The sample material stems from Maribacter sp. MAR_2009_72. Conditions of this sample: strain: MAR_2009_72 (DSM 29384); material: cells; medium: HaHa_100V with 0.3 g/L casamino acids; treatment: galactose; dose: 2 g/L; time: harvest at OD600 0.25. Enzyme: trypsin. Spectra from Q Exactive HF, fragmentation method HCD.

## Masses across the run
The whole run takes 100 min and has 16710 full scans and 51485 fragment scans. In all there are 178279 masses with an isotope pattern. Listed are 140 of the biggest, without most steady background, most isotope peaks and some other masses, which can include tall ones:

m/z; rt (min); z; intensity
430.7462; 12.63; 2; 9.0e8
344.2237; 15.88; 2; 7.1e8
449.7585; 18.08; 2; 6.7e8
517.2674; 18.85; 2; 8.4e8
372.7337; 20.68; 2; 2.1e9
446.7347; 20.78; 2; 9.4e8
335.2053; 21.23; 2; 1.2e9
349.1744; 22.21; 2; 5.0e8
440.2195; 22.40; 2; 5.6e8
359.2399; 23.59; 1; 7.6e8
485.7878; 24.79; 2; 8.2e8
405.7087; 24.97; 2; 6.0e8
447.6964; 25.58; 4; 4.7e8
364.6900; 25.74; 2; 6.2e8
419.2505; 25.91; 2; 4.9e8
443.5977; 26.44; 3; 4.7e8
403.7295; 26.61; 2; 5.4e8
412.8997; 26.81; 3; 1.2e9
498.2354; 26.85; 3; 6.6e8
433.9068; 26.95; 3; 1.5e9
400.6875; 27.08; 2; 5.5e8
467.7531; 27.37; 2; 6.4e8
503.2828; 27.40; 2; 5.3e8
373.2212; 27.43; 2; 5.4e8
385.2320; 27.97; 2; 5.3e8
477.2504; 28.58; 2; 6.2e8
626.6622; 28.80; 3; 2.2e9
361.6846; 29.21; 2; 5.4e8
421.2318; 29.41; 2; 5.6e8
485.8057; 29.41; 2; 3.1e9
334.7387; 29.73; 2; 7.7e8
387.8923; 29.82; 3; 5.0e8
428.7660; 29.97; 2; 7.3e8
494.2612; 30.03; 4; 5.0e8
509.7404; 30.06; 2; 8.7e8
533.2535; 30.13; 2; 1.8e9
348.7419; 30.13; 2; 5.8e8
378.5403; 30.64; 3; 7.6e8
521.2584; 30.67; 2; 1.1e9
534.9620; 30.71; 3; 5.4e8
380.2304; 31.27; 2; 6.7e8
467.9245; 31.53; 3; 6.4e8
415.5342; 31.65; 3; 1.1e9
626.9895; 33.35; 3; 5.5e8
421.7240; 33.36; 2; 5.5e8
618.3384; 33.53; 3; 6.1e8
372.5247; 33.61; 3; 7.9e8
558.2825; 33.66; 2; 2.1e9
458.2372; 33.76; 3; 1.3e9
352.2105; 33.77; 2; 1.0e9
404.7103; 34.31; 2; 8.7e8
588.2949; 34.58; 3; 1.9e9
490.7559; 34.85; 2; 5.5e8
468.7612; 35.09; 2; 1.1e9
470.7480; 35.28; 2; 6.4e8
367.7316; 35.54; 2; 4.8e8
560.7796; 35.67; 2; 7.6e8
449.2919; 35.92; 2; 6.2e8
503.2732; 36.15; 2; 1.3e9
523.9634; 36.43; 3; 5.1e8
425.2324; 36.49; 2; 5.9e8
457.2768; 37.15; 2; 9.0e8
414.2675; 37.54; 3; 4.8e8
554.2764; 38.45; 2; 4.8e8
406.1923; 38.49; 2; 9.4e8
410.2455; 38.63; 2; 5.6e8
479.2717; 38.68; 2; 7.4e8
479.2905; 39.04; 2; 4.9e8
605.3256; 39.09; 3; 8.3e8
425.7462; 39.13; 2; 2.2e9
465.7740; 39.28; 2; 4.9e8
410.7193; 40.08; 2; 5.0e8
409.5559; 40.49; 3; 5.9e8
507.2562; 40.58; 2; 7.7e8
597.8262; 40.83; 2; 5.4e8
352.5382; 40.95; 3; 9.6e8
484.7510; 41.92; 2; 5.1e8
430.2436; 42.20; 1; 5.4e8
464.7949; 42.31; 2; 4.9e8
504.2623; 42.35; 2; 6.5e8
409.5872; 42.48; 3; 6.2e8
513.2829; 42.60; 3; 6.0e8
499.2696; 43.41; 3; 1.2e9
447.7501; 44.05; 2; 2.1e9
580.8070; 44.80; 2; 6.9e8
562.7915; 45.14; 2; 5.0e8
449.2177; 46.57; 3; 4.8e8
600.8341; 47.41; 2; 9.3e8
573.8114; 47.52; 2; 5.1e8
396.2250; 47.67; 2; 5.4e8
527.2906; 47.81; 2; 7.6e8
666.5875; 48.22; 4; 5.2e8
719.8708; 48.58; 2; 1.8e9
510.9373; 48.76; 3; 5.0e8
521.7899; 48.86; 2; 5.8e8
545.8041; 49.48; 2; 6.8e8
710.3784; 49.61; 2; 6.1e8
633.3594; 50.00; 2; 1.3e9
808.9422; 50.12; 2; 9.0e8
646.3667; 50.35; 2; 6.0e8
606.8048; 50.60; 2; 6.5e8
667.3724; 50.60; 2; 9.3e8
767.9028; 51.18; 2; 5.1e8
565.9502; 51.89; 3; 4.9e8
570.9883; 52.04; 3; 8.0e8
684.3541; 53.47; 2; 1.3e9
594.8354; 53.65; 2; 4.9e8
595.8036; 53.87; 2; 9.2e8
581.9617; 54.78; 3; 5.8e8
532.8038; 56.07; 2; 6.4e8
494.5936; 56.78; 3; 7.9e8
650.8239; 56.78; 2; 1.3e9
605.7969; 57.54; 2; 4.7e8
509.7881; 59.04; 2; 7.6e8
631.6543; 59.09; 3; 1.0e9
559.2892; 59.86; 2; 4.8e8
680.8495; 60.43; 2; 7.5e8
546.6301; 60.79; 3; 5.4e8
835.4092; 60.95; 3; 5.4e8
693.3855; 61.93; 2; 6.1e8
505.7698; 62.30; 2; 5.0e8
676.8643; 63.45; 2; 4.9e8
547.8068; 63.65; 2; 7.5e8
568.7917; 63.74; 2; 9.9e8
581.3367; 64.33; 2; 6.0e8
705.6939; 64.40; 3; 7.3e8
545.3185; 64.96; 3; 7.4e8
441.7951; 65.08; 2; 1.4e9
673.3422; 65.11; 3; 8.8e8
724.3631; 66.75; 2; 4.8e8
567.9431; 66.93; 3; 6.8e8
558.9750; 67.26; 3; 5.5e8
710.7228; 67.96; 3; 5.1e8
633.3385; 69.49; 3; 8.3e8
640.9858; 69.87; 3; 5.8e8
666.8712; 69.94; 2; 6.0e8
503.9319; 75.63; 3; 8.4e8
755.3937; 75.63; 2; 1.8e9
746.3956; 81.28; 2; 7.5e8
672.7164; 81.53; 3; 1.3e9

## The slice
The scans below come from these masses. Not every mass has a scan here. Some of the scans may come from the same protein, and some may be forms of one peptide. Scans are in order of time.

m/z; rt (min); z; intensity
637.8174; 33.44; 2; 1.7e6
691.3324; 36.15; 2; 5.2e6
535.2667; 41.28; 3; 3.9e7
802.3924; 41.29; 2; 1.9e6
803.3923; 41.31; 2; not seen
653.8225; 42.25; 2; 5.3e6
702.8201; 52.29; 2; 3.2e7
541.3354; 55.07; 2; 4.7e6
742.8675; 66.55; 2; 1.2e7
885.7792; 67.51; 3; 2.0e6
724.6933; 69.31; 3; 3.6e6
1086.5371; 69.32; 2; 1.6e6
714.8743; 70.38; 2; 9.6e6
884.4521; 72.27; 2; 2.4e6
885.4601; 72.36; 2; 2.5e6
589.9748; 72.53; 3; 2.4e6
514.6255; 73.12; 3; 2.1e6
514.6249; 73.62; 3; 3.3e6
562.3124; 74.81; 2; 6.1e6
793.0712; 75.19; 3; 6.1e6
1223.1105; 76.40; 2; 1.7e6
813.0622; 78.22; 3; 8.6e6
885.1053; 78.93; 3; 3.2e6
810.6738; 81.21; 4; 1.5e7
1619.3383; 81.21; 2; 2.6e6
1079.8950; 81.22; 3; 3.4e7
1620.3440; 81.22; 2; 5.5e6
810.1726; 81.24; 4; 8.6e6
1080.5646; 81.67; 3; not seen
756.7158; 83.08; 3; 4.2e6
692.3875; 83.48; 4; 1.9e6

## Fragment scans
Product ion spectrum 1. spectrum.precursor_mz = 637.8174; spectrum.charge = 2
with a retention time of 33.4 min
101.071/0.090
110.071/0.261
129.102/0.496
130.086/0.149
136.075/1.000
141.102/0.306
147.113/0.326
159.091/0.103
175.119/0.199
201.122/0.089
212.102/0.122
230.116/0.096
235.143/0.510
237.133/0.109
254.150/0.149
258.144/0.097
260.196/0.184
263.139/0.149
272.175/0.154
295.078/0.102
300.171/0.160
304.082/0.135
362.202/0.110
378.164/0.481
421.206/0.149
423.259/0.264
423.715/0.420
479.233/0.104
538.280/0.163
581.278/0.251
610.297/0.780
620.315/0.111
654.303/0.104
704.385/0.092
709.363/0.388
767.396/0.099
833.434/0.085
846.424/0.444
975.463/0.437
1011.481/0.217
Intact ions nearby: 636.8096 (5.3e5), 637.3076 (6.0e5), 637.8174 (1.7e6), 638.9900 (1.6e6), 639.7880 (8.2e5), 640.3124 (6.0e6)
Interpreted peaks:
175.119 → y1
610.297 → y5
709.363 → y6
846.424 → y7
423.715 → y7²⁺
975.463 → y8
581.278 → y9²⁺
300.171 → b2
479.233 → y8-H2O²⁺
272.175 → a2
235.143 → internal VY-CO
237.133 → internal HV
263.139 → internal VY
110.071 → imm. H
136.075 → imm. Y
159.091 → imm. W
Possible sequences: {"IWEHVYNGTR": "95%"}

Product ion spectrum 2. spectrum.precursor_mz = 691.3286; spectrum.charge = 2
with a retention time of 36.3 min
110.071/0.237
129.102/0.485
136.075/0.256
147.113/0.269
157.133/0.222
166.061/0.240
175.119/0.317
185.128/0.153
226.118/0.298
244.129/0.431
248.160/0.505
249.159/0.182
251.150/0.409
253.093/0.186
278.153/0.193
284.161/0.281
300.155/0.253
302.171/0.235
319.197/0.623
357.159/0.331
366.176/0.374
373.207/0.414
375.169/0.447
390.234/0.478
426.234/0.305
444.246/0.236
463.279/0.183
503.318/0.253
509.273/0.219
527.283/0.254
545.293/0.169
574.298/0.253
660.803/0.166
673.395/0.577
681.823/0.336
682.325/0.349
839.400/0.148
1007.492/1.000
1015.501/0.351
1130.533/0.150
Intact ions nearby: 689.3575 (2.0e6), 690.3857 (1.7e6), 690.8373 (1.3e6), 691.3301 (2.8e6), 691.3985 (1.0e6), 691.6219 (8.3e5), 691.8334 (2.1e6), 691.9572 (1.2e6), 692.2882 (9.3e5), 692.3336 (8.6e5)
Interpreted peaks:
147.113 → y1
839.400 → y8
1007.492 → y10
244.129 → b2
375.169 → b3
129.102 → y1-H2O
226.118 → b2-H2O
357.159 → b3-H2O
682.325 → precursor-H2O²⁺
136.075 → imm. Y
Possible sequences: {"DKMPAYASGGWAK": "90%"}
Probably mixed in: IHDPASWPMQAK (2+, m/z 690.84): b2 251.150, b3 366.176, y5 574.298, y9 1015.501, y10 1130.533

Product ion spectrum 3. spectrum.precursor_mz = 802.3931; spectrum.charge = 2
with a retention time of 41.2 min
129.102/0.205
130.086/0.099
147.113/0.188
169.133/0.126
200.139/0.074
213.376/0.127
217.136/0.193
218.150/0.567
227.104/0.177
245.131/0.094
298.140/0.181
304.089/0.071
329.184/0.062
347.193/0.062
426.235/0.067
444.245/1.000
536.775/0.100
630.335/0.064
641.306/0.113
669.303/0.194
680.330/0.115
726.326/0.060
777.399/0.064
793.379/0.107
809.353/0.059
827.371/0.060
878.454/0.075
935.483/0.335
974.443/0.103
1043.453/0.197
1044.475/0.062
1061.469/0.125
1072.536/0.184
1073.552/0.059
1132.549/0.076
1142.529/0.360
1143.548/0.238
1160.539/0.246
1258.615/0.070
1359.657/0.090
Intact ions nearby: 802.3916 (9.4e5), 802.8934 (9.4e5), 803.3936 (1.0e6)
Interpreted peaks:
147.113 → y1
218.150 → y2
347.193 → y3
444.245 → y4
878.454 → y8
935.483 → y9
1072.536 → y10
536.775 → y10²⁺
1258.615 → y12
1359.657 → y13
680.330 → y13²⁺
245.131 → b2
669.303 → b6
726.326 → b7
827.371 → b8
974.443 → b9
1061.469 → b10
1160.539 → b11
129.102 → y1-H2O
130.086 → y1-NH3
200.139 → y2-H2O
329.184 → y3-H2O
426.235 → y4-H2O
809.353 → b8-H2O
1043.453 → b10-H2O
1142.529 → b11-H2O
217.136 → a2
641.306 → a6
1132.549 → a11
793.379 → precursor-H2O²⁺
227.104 → internal PE
298.140 → internal PEA
Possible sequences: {"LMTDAHGTFSVPEAK": "99%"}

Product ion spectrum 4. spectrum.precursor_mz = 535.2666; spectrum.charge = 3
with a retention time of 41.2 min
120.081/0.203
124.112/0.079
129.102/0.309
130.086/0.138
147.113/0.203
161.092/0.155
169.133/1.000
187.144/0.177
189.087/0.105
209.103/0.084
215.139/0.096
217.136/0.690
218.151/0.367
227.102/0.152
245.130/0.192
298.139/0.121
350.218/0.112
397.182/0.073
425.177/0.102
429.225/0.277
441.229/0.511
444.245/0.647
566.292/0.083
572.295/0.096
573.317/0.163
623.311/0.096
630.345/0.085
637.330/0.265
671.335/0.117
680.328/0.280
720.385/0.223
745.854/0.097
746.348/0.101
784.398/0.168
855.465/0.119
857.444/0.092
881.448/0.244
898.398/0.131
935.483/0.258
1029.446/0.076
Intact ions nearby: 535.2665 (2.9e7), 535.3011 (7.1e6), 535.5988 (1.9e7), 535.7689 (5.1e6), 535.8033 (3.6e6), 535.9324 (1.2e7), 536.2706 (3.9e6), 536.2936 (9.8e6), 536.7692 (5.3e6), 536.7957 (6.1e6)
Same neutral mass as scan 3, at another charge and at about the same time. Shared peaks include scan 3's b2, y1, y2, y4, y9 and y13²⁺.
Interpreted peaks:
147.113 → y1
218.151 → y2
444.245 → y4
630.345 → y6
935.483 → y9
572.295 → y11²⁺
680.328 → y13²⁺
745.854 → y14²⁺
245.130 → b2
129.102 → y1-H2O
130.086 → y1-NH3
671.335 → y13-H2O²⁺
217.136 → a2
298.139 → internal PEA
425.177 → internal TDAH
120.081 → imm. F
Possible sequences: {"LMTDAHGTFSVPEAK": "99%"}

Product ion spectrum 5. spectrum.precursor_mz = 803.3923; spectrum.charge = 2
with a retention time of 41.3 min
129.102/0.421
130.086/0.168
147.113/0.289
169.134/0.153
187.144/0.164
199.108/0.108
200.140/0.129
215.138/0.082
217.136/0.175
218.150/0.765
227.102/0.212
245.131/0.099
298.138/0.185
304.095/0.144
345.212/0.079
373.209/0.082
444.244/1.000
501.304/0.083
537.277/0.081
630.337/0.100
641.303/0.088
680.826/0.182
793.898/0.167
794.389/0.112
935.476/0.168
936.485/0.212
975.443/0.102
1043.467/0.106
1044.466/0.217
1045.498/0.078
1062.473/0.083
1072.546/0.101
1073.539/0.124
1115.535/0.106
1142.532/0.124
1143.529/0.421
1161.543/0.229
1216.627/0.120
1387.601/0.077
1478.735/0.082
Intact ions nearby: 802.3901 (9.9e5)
Interpreted peaks:
147.113 → y1
218.150 → y2
444.244 → y4
630.337 → y6
935.476 → y9
1072.546 → y10
245.131 → b2
129.102 → y1-H2O
130.086 → y1-NH3
200.140 → y2-H2O
1043.467 → b10-H2O
1142.532 → b11-H2O
217.136 → a2
199.108 → internal PE-CO
227.102 → internal PE
298.138 → internal PEA
936.485 → y9+i
1044.466 → b10-H2O+i
1143.529 → b11-H2O+i
Possible sequences: {"LMTDAHGTFSVPEAK picked at isotope +2": "99%"}

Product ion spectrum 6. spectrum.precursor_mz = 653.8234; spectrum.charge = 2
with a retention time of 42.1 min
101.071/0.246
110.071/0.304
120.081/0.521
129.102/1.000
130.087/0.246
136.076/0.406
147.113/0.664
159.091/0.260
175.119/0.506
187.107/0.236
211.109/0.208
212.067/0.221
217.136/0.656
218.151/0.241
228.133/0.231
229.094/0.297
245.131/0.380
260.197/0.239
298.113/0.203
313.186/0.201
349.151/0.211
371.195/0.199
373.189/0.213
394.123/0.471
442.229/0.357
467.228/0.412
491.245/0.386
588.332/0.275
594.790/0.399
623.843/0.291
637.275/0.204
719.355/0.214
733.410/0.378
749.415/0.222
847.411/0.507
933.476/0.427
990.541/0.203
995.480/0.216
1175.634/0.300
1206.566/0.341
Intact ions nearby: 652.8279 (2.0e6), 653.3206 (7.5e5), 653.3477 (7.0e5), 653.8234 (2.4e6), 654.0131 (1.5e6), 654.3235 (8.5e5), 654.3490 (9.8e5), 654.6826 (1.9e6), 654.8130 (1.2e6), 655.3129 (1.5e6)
Interpreted peaks:
147.113 → y1
933.476 → y9
245.131 → b2
129.102 → y1-H2O
130.087 → y1-NH3
217.136 → a2
373.189 → internal PFQ
101.071 → imm. Q
120.081 → imm. F
Possible sequences: {"MLEPFQASAANK": "90%"}

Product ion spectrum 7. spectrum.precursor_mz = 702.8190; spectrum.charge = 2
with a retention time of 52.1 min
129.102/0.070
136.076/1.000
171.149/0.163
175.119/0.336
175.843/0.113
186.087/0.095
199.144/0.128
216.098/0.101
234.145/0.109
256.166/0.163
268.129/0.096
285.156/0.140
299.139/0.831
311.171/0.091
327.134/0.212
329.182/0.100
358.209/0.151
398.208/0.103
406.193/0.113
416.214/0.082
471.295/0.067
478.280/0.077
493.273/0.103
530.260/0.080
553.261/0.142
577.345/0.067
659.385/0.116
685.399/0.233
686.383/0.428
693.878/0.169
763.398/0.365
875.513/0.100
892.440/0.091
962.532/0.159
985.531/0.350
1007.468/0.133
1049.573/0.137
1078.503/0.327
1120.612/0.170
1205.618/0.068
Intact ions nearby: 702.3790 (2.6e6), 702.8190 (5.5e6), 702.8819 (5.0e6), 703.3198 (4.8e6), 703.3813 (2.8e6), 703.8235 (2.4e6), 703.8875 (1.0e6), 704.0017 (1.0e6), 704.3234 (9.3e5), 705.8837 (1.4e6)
Interpreted peaks:
234.145 → y2
406.193 → y4
553.261 → y5
763.398 → y7
892.440 → y8
1007.468 → y9
1078.503 → y10
327.134 → b2
129.102 → y1-H2O
299.139 → a2
136.076 → imm. Y
Possible sequences: {"YYADEPLFGDSK": "99%"}
Probably mixed in: QGVASSGQIVFGVR (2+, m/z 702.88): y1 175.119, b2 186.087, b3 285.156, y4 478.280, b6 530.260, y5 577.345, y8 875.513, y10 1049.573, y11 1120.612

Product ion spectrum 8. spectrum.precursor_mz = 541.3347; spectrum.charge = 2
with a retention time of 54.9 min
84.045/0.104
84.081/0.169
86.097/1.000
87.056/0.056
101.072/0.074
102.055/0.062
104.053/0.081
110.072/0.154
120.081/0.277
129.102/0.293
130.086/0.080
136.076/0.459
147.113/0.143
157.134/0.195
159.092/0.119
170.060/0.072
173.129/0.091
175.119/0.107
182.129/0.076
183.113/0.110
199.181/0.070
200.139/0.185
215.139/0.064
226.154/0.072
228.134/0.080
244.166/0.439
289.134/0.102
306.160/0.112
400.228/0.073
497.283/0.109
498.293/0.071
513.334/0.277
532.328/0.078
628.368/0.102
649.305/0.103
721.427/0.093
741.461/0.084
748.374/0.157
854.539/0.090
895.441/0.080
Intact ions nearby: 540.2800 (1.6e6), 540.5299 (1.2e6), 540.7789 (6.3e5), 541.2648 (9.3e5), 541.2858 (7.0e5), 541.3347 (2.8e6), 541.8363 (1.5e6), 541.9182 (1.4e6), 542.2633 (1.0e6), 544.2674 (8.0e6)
Interpreted peaks:
147.113 → y1
244.166 → y2
513.334 → y5
628.368 → y6
741.461 → y7
854.539 → y8
228.134 → b2
129.102 → y1-H2O
130.086 → y1-NH3
226.154 → y2-H2O
721.427 → b7-H2O
101.072 → a1
200.139 → a2
532.328 → precursor-H2O²⁺
84.045 → imm. Q-NH3
84.081 → imm. K-NH3
86.097 → imm. L/I
Possible sequences: {"QVLIDLGVPK": "99%"}

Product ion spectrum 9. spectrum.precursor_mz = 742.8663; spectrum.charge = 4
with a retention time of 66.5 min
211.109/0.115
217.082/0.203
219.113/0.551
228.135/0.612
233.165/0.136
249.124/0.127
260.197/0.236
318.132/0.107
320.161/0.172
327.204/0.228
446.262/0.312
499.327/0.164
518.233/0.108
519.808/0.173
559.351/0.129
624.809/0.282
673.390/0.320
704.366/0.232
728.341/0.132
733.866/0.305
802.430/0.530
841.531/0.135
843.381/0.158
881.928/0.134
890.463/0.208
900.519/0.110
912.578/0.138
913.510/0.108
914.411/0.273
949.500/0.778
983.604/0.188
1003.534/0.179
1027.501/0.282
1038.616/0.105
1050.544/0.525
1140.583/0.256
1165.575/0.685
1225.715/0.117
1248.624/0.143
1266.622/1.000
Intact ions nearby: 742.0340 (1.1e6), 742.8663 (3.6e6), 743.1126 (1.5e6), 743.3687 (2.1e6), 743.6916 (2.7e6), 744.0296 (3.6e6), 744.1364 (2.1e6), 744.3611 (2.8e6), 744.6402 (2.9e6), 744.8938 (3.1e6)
Interpreted peaks:
843.381 → y7
914.411 → y8
1027.501 → y9
1140.583 → y10
228.135 → b2
327.204 → b3
211.109 → b2-NH3
Possible sequences: {"VQVIFSDDGGEHFSNPVLIADEHVMGR": "90%"}

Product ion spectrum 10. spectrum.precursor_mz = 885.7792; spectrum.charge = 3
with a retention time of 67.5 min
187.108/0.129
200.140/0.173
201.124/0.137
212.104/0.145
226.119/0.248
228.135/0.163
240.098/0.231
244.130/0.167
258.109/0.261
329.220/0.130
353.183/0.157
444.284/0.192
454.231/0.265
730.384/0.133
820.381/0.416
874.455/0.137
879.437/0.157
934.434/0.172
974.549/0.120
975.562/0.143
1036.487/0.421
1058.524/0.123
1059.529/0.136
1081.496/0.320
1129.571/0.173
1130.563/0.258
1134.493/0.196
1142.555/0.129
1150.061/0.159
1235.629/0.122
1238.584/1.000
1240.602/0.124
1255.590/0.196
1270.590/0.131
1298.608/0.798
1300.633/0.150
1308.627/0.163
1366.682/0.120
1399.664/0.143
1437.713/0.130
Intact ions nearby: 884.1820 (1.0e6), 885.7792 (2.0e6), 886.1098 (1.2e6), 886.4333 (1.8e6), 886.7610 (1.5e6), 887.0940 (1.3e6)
Interpreted peaks:
879.437 → y7
1238.584 → y10
1366.682 → y11
1437.713 → y12
1036.487 → y18²⁺
1150.061 → y20²⁺
187.108 → b2
244.130 → b3
226.119 → b3-H2O
454.231 → b5-NH3
Possible sequences: {"VSGLNLGADDYLAKPFDYNELNAR": "90%"}
Probably mixed in: VASQINDNYEITGAVFNPDFEANK (3+, m/z 886.10): y7 820.381, y8 934.434, y9 1081.496, y12 1308.627

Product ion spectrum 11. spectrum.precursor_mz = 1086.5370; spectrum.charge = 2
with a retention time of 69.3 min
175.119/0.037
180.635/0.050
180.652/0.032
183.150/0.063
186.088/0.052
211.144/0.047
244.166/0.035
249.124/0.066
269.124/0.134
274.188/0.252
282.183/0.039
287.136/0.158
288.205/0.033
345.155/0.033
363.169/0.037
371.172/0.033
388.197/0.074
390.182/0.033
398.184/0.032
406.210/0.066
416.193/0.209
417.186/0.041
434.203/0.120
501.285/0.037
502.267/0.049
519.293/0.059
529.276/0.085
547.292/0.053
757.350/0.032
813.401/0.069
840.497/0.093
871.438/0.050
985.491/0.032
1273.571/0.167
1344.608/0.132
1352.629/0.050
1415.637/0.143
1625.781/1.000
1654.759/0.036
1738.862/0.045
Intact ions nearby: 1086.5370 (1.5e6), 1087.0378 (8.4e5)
Interpreted peaks:
175.119 → y1
274.188 → y2
871.438 → y7
1273.571 → y11
1344.608 → y12
1415.637 → y13
1625.781 → y15
813.401 → y15²⁺
1738.862 → y16
186.088 → b2
287.136 → b3
434.203 → b4
547.292 → b5
985.491 → y18-NH3²⁺
269.124 → b3-H2O
416.193 → b4-H2O
529.276 → b5-H2O
406.210 → a4
519.293 → a5
183.150 → internal IP-CO
211.144 → internal IP
249.124 → internal TF
282.183 → internal PIA
345.155 → internal NTF-H2O
363.169 → internal NTF
Possible sequences: {"ANTFIPIAAGESEYTAFDVR": "99%"}

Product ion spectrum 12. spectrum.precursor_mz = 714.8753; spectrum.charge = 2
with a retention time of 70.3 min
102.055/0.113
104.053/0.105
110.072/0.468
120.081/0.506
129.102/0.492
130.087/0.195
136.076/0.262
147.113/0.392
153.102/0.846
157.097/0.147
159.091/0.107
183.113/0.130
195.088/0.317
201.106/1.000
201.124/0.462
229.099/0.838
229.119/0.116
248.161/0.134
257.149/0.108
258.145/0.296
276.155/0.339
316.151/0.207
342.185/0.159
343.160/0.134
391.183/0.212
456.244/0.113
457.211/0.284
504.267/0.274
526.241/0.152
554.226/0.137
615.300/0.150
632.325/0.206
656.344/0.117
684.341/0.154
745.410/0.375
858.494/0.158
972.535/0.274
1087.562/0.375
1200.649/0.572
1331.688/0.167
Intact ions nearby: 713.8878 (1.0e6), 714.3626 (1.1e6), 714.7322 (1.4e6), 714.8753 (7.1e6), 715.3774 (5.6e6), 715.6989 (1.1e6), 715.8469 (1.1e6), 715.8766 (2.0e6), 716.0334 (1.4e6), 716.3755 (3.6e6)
Interpreted peaks:
147.113 → y1
276.155 → y2
391.183 → y3
504.267 → y4
632.325 → y5
745.410 → y6
858.494 → y7
972.535 → y8
1087.562 → y9
1200.649 → y10
1331.688 → y11
229.099 → b2
342.185 → b3
457.211 → b4
684.341 → b6
129.102 → y1-H2O
130.087 → y1-NH3
258.145 → y2-H2O
615.300 → y5-NH3
554.226 → b5-NH3
201.106 → a2
656.344 → a6
201.124 → internal LD-CO
229.119 → internal LD
343.160 → internal LDN
456.244 → internal LDNL
102.055 → imm. E
104.053 → imm. M
Possible sequences: {"PMLDNLLQLDEK": "99%"}

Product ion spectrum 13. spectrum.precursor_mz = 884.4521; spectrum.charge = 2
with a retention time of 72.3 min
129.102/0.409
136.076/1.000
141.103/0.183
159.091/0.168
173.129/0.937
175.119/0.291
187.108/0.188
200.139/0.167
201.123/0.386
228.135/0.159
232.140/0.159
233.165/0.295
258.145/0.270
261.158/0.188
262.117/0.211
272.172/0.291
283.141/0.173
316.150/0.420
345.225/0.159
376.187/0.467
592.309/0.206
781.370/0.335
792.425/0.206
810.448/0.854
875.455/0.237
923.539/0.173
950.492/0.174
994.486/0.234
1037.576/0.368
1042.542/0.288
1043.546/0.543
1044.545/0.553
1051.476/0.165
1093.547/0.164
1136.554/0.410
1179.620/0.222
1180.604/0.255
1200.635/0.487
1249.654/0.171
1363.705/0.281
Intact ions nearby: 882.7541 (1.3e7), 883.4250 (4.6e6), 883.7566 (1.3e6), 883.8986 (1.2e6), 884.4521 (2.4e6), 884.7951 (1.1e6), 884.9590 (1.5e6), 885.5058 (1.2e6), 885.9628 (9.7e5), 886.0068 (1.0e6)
Interpreted peaks:
175.119 → y1
272.172 → y2
810.448 → y7
923.539 → y8
1037.576 → y9
1200.635 → y10
1363.705 → y11
258.145 → b3
592.309 → y10-NH3²⁺
875.455 → precursor-H2O²⁺
136.076 → imm. Y
Possible sequences: {"SGLFYYNLPNDLVPR": "90%"}

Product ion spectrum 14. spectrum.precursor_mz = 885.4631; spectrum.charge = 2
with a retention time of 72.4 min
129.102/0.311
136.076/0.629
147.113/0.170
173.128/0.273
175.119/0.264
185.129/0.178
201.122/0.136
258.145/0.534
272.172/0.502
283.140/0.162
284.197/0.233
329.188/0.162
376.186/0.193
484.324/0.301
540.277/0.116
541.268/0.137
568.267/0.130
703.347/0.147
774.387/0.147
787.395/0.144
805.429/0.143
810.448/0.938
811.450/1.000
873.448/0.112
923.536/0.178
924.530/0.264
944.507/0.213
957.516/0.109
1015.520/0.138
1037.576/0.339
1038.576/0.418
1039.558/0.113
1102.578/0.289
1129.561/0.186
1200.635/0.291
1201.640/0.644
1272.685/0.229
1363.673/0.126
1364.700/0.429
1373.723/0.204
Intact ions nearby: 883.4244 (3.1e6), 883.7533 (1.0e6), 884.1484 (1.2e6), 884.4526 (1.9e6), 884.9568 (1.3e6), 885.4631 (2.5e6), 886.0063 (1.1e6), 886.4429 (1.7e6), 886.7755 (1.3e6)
Interpreted peaks:
175.119 → y1
272.172 → y2
484.324 → y4
810.448 → y7
923.536 → y8
1037.576 → y9
1200.635 → y10
258.145 → b3
136.076 → imm. Y
811.450 → y7+i
1038.576 → y9+i
1201.640 → y10+i
Possible sequences: {"SGLFYYNLPNDLVPR picked at isotope +2": "60%", "SGLFYYN(+0.98)LPNDLVPR picked at isotope +1": "35%"}
Deamidation and a 13C precursor both add about 1 Da.

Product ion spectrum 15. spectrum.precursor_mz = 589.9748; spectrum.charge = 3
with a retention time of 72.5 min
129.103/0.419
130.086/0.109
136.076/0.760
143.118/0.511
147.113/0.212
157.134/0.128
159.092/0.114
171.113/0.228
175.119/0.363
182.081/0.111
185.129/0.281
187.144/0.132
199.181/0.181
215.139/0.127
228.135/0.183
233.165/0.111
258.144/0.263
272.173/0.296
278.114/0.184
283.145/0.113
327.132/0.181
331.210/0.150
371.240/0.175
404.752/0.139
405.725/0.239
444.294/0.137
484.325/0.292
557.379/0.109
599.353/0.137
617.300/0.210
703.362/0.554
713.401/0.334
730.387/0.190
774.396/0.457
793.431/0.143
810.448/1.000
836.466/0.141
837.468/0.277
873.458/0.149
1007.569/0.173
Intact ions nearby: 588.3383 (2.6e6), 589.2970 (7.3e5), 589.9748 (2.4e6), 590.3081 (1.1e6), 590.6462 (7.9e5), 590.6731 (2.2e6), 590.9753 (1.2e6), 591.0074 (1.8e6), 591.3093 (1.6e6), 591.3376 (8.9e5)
The same neutral mass as scan 13, in a different charge state and at about the same time. The peaks in common include scan 13's b3, y1, y2 and y7.
Interpreted peaks:
175.119 → y1
272.173 → y2
371.240 → y3
484.325 → y4
599.353 → y5
713.401 → y6
810.448 → y7
405.725 → y7²⁺
258.144 → b3
793.431 → y7-NH3
327.132 → internal PND
136.076 → imm. Y
Possible sequences: {"SGLFYYNLPNDLVPR": "99%"}

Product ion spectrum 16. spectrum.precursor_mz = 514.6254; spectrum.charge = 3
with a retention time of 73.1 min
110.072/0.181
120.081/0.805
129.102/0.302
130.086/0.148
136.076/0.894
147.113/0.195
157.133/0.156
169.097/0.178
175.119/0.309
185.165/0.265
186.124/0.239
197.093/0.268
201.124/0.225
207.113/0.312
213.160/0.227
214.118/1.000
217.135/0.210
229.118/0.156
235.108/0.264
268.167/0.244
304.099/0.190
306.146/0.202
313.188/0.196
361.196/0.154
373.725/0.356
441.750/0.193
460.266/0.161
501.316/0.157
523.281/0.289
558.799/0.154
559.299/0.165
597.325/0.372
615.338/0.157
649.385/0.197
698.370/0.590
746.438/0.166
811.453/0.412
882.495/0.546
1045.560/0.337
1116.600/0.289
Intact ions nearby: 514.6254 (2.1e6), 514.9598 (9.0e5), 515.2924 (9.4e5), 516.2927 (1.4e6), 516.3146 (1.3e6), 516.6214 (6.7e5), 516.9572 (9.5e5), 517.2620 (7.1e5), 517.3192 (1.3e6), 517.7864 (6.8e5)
Interpreted peaks:
175.119 → y1
361.196 → y2
460.266 → y3
597.325 → y4
698.370 → y5
811.453 → y6
882.495 → y7
441.750 → y7²⁺
1045.560 → y8
523.281 → y8²⁺
1116.600 → y9
558.799 → y9²⁺
615.338 → y10²⁺
214.118 → b2
313.188 → b3
197.093 → b2-NH3
186.124 → a2
185.165 → internal VL-CO
207.113 → internal AY-CO
213.160 → internal VL
235.108 → internal AY
306.146 → internal AYA
110.072 → imm. H
136.076 → imm. Y
559.299 → y9²⁺+i
Possible sequences: {"VNVLAYALTHVWR": "99%"}

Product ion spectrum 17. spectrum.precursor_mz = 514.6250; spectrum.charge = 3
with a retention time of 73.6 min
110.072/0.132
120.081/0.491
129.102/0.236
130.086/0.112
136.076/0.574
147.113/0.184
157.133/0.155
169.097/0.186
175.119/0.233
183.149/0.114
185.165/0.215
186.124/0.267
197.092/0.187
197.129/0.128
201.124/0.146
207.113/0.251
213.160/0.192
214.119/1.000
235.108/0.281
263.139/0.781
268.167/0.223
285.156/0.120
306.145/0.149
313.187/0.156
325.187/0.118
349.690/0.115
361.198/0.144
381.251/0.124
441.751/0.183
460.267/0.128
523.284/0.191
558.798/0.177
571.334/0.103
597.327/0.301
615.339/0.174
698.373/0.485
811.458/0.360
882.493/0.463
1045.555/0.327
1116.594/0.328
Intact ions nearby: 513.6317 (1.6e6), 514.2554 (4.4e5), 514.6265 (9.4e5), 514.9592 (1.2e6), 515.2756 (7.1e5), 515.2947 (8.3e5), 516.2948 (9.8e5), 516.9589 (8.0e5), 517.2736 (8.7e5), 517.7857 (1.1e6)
Same precursor as scan 16. The peaks in common include that scan's y6, y7, y7²⁺, y8, y8²⁺, y9, y9²⁺ and y10²⁺.
Interpreted peaks:
175.119 → y1
361.198 → y2
460.267 → y3
597.327 → y4
698.373 → y5
349.690 → y5²⁺
811.458 → y6
882.493 → y7
441.751 → y7²⁺
1045.555 → y8
523.284 → y8²⁺
1116.594 → y9
558.798 → y9²⁺
615.339 → y10²⁺
214.119 → b2
313.187 → b3
197.092 → b2-NH3
186.124 → a2
185.165 → internal VL-CO
207.113 → internal AY-CO
213.160 → internal VL
235.108 → internal AY
306.145 → internal AYA
110.072 → imm. H
136.076 → imm. Y
Possible sequences: {"VNVLAYALTHVWR": "99%"}

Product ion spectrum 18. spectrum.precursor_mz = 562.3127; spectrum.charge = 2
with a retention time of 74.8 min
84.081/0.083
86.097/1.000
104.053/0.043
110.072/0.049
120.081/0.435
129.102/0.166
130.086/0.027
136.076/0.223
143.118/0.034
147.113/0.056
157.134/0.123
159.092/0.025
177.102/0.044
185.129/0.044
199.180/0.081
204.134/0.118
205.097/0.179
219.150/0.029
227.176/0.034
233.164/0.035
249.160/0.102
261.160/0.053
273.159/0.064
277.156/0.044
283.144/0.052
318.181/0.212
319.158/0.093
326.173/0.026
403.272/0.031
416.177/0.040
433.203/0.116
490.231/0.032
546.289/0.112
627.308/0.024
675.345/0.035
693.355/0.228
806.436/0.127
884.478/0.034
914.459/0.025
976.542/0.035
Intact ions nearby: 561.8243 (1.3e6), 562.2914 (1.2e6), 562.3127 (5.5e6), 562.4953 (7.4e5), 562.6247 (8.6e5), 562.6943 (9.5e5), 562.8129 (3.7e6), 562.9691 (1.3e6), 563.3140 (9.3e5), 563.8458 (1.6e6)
Interpreted peaks:
147.113 → y1
204.134 → y2
319.158 → y3
433.203 → y4
546.289 → y5
693.355 → y6
806.436 → y7
976.542 → y9
205.097 → b2
318.181 → b3
129.102 → y1-H2O
130.086 → y1-NH3
416.177 → y4-NH3
675.345 → y6-H2O
177.102 → a2
199.180 → internal LL-CO
227.176 → internal LL
233.164 → internal LF-CO
261.160 → internal LF
490.231 → internal FLND
84.081 → imm. K-NH3
86.097 → imm. L/I
120.081 → imm. F
Possible sequences: {"FGLLFLNDGK": "99%"}

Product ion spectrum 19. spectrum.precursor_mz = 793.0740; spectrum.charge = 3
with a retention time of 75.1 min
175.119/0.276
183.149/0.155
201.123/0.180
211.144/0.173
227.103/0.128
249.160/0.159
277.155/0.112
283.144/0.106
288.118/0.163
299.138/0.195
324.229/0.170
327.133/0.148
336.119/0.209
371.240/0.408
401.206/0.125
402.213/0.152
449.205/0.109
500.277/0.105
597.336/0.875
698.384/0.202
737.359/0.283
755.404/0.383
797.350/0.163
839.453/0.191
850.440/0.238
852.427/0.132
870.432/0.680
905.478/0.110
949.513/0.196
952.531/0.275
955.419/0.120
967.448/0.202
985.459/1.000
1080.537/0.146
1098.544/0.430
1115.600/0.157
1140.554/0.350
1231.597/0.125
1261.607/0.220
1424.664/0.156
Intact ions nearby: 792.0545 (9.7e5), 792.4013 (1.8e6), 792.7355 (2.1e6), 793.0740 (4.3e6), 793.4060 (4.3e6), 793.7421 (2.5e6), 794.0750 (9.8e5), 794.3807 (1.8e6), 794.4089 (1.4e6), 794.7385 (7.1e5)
Interpreted peaks:
175.119 → y1
371.240 → y3
597.336 → y5
698.384 → y6
755.404 → y7
870.432 → y8
985.459 → y9
1098.544 → y10
1261.607 → y11
1424.664 → y12
201.123 → b2
401.206 → b4
839.453 → b8
952.531 → b9
1115.600 → b10
852.427 → y8-H2O
967.448 → y9-H2O
1080.537 → y10-H2O
183.149 → internal PI-CO
211.144 → internal PI
227.103 → internal EP
249.160 → internal IY-CO
277.155 → internal IY
288.118 → internal SEA
299.138 → internal YY-CO
324.229 → internal PII
327.133 → internal YY
Possible sequences: {"LSEAVEPIIYYLDN(+0.98)GTPEPVR picked at isotope +1": "90%"}

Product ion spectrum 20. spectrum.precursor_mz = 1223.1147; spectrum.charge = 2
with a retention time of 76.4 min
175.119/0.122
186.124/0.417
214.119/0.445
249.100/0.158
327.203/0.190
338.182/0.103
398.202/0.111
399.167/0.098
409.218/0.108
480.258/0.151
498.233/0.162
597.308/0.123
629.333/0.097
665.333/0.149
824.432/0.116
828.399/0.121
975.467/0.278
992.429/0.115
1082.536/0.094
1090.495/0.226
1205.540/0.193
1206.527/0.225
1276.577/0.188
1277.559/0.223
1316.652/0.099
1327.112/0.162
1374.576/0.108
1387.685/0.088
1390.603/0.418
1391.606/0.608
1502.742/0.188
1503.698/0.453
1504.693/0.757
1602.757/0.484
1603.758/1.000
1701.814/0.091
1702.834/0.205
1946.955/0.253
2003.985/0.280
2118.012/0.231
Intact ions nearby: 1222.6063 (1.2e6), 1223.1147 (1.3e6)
Interpreted peaks: none
Possible sequences: none found

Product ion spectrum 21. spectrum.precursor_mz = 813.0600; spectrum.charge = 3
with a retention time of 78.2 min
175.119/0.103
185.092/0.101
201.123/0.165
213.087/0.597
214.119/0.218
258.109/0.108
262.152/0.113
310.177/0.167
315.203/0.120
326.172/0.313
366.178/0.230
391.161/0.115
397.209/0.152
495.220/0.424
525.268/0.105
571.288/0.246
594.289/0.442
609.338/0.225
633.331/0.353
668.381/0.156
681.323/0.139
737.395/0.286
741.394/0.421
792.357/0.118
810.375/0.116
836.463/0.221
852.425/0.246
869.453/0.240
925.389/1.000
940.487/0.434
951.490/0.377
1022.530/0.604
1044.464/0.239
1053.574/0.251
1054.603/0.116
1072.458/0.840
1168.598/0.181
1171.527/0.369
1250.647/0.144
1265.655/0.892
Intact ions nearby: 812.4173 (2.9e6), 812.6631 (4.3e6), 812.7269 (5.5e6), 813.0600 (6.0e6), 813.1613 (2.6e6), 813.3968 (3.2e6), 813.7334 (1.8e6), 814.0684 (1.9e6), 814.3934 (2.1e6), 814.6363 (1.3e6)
Interpreted peaks:
310.177 → y2
571.288 → y4
741.394 → y6
869.453 → y7
940.487 → y8
1053.574 → y9
1168.598 → y10
1265.655 → y11
633.331 → y11²⁺
366.178 → b3
495.220 → b4
594.289 → b5
681.323 → b6
925.389 → b8
1072.458 → b9
1171.527 → b10
852.425 → y7-NH3
792.357 → b7-H2O
201.123 → a2
1044.464 → a9
185.092 → internal PD-CO
213.087 → internal PD
326.172 → internal PDL
397.209 → internal PDLA
525.268 → internal PDLAQ
Possible sequences: {"DIHEVSEDFVPDLAQGINFYK picked at isotope +1": "99%"}

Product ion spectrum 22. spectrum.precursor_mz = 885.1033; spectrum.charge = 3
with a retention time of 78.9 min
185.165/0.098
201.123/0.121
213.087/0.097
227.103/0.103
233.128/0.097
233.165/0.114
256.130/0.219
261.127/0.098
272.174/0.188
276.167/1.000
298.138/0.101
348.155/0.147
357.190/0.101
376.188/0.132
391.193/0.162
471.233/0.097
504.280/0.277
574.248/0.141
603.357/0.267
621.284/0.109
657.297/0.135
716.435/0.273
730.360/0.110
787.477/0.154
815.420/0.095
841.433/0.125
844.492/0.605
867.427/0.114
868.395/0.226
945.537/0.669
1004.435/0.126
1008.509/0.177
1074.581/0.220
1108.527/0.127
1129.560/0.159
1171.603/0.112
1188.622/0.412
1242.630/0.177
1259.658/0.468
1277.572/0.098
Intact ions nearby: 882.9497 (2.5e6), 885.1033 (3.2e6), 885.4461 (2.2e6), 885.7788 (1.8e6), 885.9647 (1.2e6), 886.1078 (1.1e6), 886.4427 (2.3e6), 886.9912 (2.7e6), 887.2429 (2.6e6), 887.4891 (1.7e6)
Interpreted peaks:
276.167 → y2
391.193 → y3
504.280 → y4
603.357 → y5
716.435 → y6
787.477 → y7
844.492 → y8
945.537 → y9
1074.581 → y10
1188.622 → y11
1259.658 → y12
621.284 → b6
1171.603 → y11-NH3
1242.630 → y12-NH3
1008.509 → y19-NH3²⁺
256.130 → b3-H2O
1277.572 → b12-H2O
201.123 → internal TV
227.103 → internal PE
298.138 → internal PEA
348.155 → internal PYS
574.248 → internal PYSPE
Possible sequences: {"ATTPYSPEAFETVANETGALVLDTR": "99%"}

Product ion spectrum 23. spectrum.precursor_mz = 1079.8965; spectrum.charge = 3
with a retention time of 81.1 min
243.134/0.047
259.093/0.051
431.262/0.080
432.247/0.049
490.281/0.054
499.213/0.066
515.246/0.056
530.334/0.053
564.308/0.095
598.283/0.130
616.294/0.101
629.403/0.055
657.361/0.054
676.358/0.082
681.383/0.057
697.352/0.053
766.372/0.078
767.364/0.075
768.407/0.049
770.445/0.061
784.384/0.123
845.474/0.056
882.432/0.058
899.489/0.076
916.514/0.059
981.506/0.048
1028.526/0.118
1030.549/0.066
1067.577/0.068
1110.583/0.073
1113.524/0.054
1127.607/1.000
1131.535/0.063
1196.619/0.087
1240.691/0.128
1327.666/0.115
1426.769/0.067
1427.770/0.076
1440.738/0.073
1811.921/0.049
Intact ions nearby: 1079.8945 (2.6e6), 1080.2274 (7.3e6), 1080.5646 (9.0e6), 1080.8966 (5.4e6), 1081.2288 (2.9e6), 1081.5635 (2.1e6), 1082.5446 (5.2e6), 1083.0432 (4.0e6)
Interpreted peaks:
431.262 → y4
530.334 → y5
629.403 → y6
845.474 → y8
916.514 → y9
1030.549 → y10
1127.607 → y11
564.308 → y11²⁺
1240.691 → y12
1426.769 → y13
515.246 → b5
616.294 → b6
784.384 → b8
1131.535 → b11
1327.666 → b13
1440.738 → b14
1811.921 → b17
1110.583 → y11-NH3
598.283 → b6-H2O
766.372 → b8-H2O
767.364 → b8-NH3
1113.524 → b11-H2O
243.134 → internal LE
259.093 → internal EE
499.213 → internal PNATD
657.361 → internal PYSPVL
681.383 → internal PVLLEE
1427.770 → y13+i
Possible sequences: {"INTADTPAPYSPVLLEEWLPNATDVVNAVK": "99%"}

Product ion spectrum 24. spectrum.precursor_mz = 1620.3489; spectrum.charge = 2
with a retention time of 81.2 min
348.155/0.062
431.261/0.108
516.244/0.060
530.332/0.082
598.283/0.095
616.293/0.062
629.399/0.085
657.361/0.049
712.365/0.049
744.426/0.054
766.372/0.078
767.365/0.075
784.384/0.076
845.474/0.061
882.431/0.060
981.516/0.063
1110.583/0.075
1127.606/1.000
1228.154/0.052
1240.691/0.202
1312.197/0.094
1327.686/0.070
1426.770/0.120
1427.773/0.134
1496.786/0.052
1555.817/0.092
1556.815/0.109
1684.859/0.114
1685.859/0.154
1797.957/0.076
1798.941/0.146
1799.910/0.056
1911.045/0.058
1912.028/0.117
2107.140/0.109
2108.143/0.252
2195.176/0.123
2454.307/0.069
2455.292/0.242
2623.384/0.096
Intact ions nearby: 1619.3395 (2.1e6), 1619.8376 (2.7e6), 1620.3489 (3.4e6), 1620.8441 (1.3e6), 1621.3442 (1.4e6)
Interpreted peaks:
431.261 → y4
530.332 → y5
629.399 → y6
744.426 → y7
845.474 → y8
1127.606 → y11
1240.691 → y12
1426.770 → y13
1555.817 → y14
1684.859 → y15
2107.140 → y19
2454.307 → y22
616.293 → b6
784.384 → b8
1110.583 → y11-NH3
598.283 → b6-H2O
766.372 → b8-H2O
767.365 → b8-NH3
348.155 → internal PYS
516.244 → internal PAPYS
657.361 → internal PYSPVL
1427.773 → y13+i
1556.815 → y14+i
1685.859 → y15+i
2108.143 → y19+i
2455.292 → y22+i
Possible sequences: {"INTADTPAPYSPVLLEEWLPNATDVVNAVK picked at isotope +2": "99%"}

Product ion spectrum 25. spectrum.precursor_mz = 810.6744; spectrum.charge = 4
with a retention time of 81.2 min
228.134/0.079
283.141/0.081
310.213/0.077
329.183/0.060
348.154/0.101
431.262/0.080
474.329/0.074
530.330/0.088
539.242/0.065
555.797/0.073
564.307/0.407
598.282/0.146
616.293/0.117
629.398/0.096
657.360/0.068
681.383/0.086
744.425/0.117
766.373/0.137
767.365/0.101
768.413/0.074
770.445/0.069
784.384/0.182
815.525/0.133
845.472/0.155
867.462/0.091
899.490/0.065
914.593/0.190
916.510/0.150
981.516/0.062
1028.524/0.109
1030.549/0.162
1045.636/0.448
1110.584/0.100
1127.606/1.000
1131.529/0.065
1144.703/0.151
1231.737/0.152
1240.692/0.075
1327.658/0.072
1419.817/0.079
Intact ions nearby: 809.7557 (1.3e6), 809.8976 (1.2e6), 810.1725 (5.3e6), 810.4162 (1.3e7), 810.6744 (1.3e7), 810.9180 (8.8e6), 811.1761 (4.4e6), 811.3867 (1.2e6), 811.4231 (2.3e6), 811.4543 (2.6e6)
Interpreted peaks:
431.262 → y4
530.330 → y5
629.398 → y6
744.425 → y7
845.472 → y8
916.510 → y9
1030.549 → y10
1127.606 → y11
564.307 → y11²⁺
1240.692 → y12
228.134 → b2
329.183 → b3
616.293 → b6
784.384 → b8
1131.529 → b11
1327.658 → b13
1110.584 → y11-NH3
555.797 → y11-NH3²⁺
598.282 → b6-H2O
766.373 → b8-H2O
283.141 → internal PNA
310.213 → internal PVL
348.154 → internal PYS
657.360 → internal PYSPVL
681.383 → internal PVLLEE
Possible sequences: {"INTADTPAPYSPVLLEEWLPNATDVVNAVK picked at isotope +2": "99%"}

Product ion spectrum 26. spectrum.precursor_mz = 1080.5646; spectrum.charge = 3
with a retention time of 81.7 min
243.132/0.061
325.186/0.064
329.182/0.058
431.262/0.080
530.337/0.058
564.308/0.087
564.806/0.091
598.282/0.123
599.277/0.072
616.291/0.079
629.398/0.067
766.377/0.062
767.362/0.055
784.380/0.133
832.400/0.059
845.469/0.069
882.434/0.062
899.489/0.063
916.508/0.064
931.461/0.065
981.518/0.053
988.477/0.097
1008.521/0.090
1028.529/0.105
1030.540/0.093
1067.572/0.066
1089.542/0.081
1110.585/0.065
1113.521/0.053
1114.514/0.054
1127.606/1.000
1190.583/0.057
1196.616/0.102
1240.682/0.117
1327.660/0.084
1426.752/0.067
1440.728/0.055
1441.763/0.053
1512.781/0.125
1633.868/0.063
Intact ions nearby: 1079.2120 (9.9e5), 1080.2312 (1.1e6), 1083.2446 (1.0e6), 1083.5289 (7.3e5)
Interpreted peaks:
431.262 → y4
530.337 → y5
629.398 → y6
845.469 → y8
916.508 → y9
1030.540 → y10
1127.606 → y11
564.308 → y11²⁺
1240.682 → y12
1426.752 → y13
899.489 → y16²⁺
329.182 → b3
616.291 → b6
784.380 → b8
1327.660 → b13
1440.728 → b14
1110.585 → y11-NH3
598.282 → b6-H2O
599.277 → b6-NH3
766.377 → b8-H2O
767.362 → b8-NH3
1113.521 → b11-H2O
1114.514 → b11-NH3
243.132 → internal LE
325.186 → internal LPN
564.806 → y11²⁺+i
Possible sequences: {"INTADTPAPYSPVLLEEWLPNATDVVNAVK picked at isotope +2": "90%"}

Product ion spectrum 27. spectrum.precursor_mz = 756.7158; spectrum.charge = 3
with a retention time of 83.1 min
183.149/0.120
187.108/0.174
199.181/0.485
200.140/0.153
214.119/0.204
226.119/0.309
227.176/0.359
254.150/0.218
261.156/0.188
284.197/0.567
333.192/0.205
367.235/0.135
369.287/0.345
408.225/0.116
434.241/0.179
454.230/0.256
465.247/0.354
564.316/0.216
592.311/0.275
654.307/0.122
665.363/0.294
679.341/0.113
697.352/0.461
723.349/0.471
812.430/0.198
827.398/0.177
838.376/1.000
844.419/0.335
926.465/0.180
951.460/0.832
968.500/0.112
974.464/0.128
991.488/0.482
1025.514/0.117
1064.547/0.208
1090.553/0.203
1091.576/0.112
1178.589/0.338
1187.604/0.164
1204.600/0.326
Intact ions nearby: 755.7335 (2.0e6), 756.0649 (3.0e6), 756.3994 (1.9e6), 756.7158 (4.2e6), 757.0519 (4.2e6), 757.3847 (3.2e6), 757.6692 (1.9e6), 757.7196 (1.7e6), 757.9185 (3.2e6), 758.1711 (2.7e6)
Interpreted peaks:
333.192 → y2
434.241 → y3
592.311 → y5
723.349 → y6
838.376 → y7
951.460 → y8
1064.547 → y9
1178.589 → y10
254.150 → b3
367.235 → b4
697.352 → b7
844.419 → b8
991.488 → b9
1090.553 → b10
1204.600 → b11
564.316 → b6-H2O
679.341 → b7-H2O
827.398 → b8-NH3
974.464 → b9-NH3
199.181 → internal LL-CO
214.119 → internal VN
227.176 → internal LL
Possible sequences: {"PGVLTNDFFVNLLDMGTTWK": "99%"}

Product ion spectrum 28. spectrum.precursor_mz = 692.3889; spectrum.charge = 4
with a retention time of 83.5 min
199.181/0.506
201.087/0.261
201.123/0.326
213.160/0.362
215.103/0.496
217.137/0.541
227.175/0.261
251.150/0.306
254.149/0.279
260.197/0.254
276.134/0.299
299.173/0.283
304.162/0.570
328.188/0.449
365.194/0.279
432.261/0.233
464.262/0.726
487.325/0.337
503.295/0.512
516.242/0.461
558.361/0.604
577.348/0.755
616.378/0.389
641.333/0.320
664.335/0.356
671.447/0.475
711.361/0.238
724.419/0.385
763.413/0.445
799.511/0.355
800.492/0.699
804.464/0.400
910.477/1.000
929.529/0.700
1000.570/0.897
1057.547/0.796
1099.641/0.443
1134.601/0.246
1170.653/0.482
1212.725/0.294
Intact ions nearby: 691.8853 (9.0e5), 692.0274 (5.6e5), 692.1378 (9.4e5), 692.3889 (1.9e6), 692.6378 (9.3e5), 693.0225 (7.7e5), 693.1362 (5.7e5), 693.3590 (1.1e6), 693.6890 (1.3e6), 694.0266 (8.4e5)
Interpreted peaks: none
Possible sequences: unidentified

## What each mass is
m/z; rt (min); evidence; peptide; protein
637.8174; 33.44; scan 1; IWEHVYNGTR; L-alanine-DL-glutamate epimerase (A0ABY0UVA5)
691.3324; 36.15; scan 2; DKMPAYASGGWAK; L-alanine-DL-glutamate epimerase (A0ABY0UVA5)
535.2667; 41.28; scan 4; LMTDAHGTFSVPEAK; L-alanine-DL-glutamate epimerase (A0ABY0UVA5)
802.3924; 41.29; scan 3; LMTDAHGTFSVPEAK; L-alanine-DL-glutamate epimerase (A0ABY0UVA5)
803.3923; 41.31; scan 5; LMTDAHGTFSVPEAK picked at isotope +2; L-alanine-DL-glutamate epimerase (A0ABY0UVA5)
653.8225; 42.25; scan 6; MLEPFQASAANK; -
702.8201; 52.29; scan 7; YYADEPLFGDSK; -
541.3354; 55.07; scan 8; QVLIDLGVPK; -
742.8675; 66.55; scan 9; VQVIFSDDGGEHFSNPVLIADEHVMGR; -
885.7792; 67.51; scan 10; VSGLNLGADDYLAKPFDYNELNAR; -
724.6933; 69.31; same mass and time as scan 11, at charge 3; ANTFIPIAAGESEYTAFDVR; L-alanine-DL-glutamate epimerase (A0ABY0UVA5)
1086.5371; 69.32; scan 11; ANTFIPIAAGESEYTAFDVR; L-alanine-DL-glutamate epimerase (A0ABY0UVA5)
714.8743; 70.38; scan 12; PMLDNLLQLDEK; -
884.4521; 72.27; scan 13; SGLFYYNLPNDLVPR; -
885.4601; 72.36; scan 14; SGLFYYNLPNDLVPR picked at isotope +2 (uncertain); -
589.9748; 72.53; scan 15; SGLFYYNLPNDLVPR; -
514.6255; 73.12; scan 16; VNVLAYALTHVWR; Serine hydrolase (A0ABU7J0U1)
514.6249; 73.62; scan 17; VNVLAYALTHVWR; Serine hydrolase (A0ABU7J0U1)
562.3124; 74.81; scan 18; FGLLFLNDGK; Serine hydrolase (A0ABU7J0U1)
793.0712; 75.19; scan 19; LSEAVEPIIYYLDN(+0.98)GTPEPVR picked at isotope +1; -
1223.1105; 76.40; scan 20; unknown; -
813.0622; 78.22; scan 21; DIHEVSEDFVPDLAQGINFYK picked at isotope +1; -
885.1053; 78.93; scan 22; ATTPYSPEAFETVANETGALVLDTR; -
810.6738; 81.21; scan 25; INTADTPAPYSPVLLEEWLPNATDVVNAVK picked at isotope +2; -
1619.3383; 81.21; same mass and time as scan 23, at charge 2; INTADTPAPYSPVLLEEWLPNATDVVNAVK; -
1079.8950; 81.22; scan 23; INTADTPAPYSPVLLEEWLPNATDVVNAVK; -
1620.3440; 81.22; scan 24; INTADTPAPYSPVLLEEWLPNATDVVNAVK picked at isotope +2; -
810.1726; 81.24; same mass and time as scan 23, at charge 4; INTADTPAPYSPVLLEEWLPNATDVVNAVK; -
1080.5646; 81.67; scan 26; INTADTPAPYSPVLLEEWLPNATDVVNAVK picked at isotope +2; -
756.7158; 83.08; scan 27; PGVLTNDFFVNLLDMGTTWK; -
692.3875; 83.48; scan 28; unknown; -

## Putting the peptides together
- Scans 1, 2, 3, 4, 5 and 11: 4 peptides of L-alanine-DL-glutamate epimerase (SAMN05192545_3090, A0ABY0UVA5, Maribacter dokdonensis). These scans cover residues 86-95, 148-160, 210-224 and 255-274 of its 387 residues.
- Scans 16, 17 and 18: 2 peptides of Serine hydrolase (V1I91_20265, A0ABU7J0U1, Maribacter cobaltidurans). These scans cover residues 212-224 and 285-294 of its 383 residues.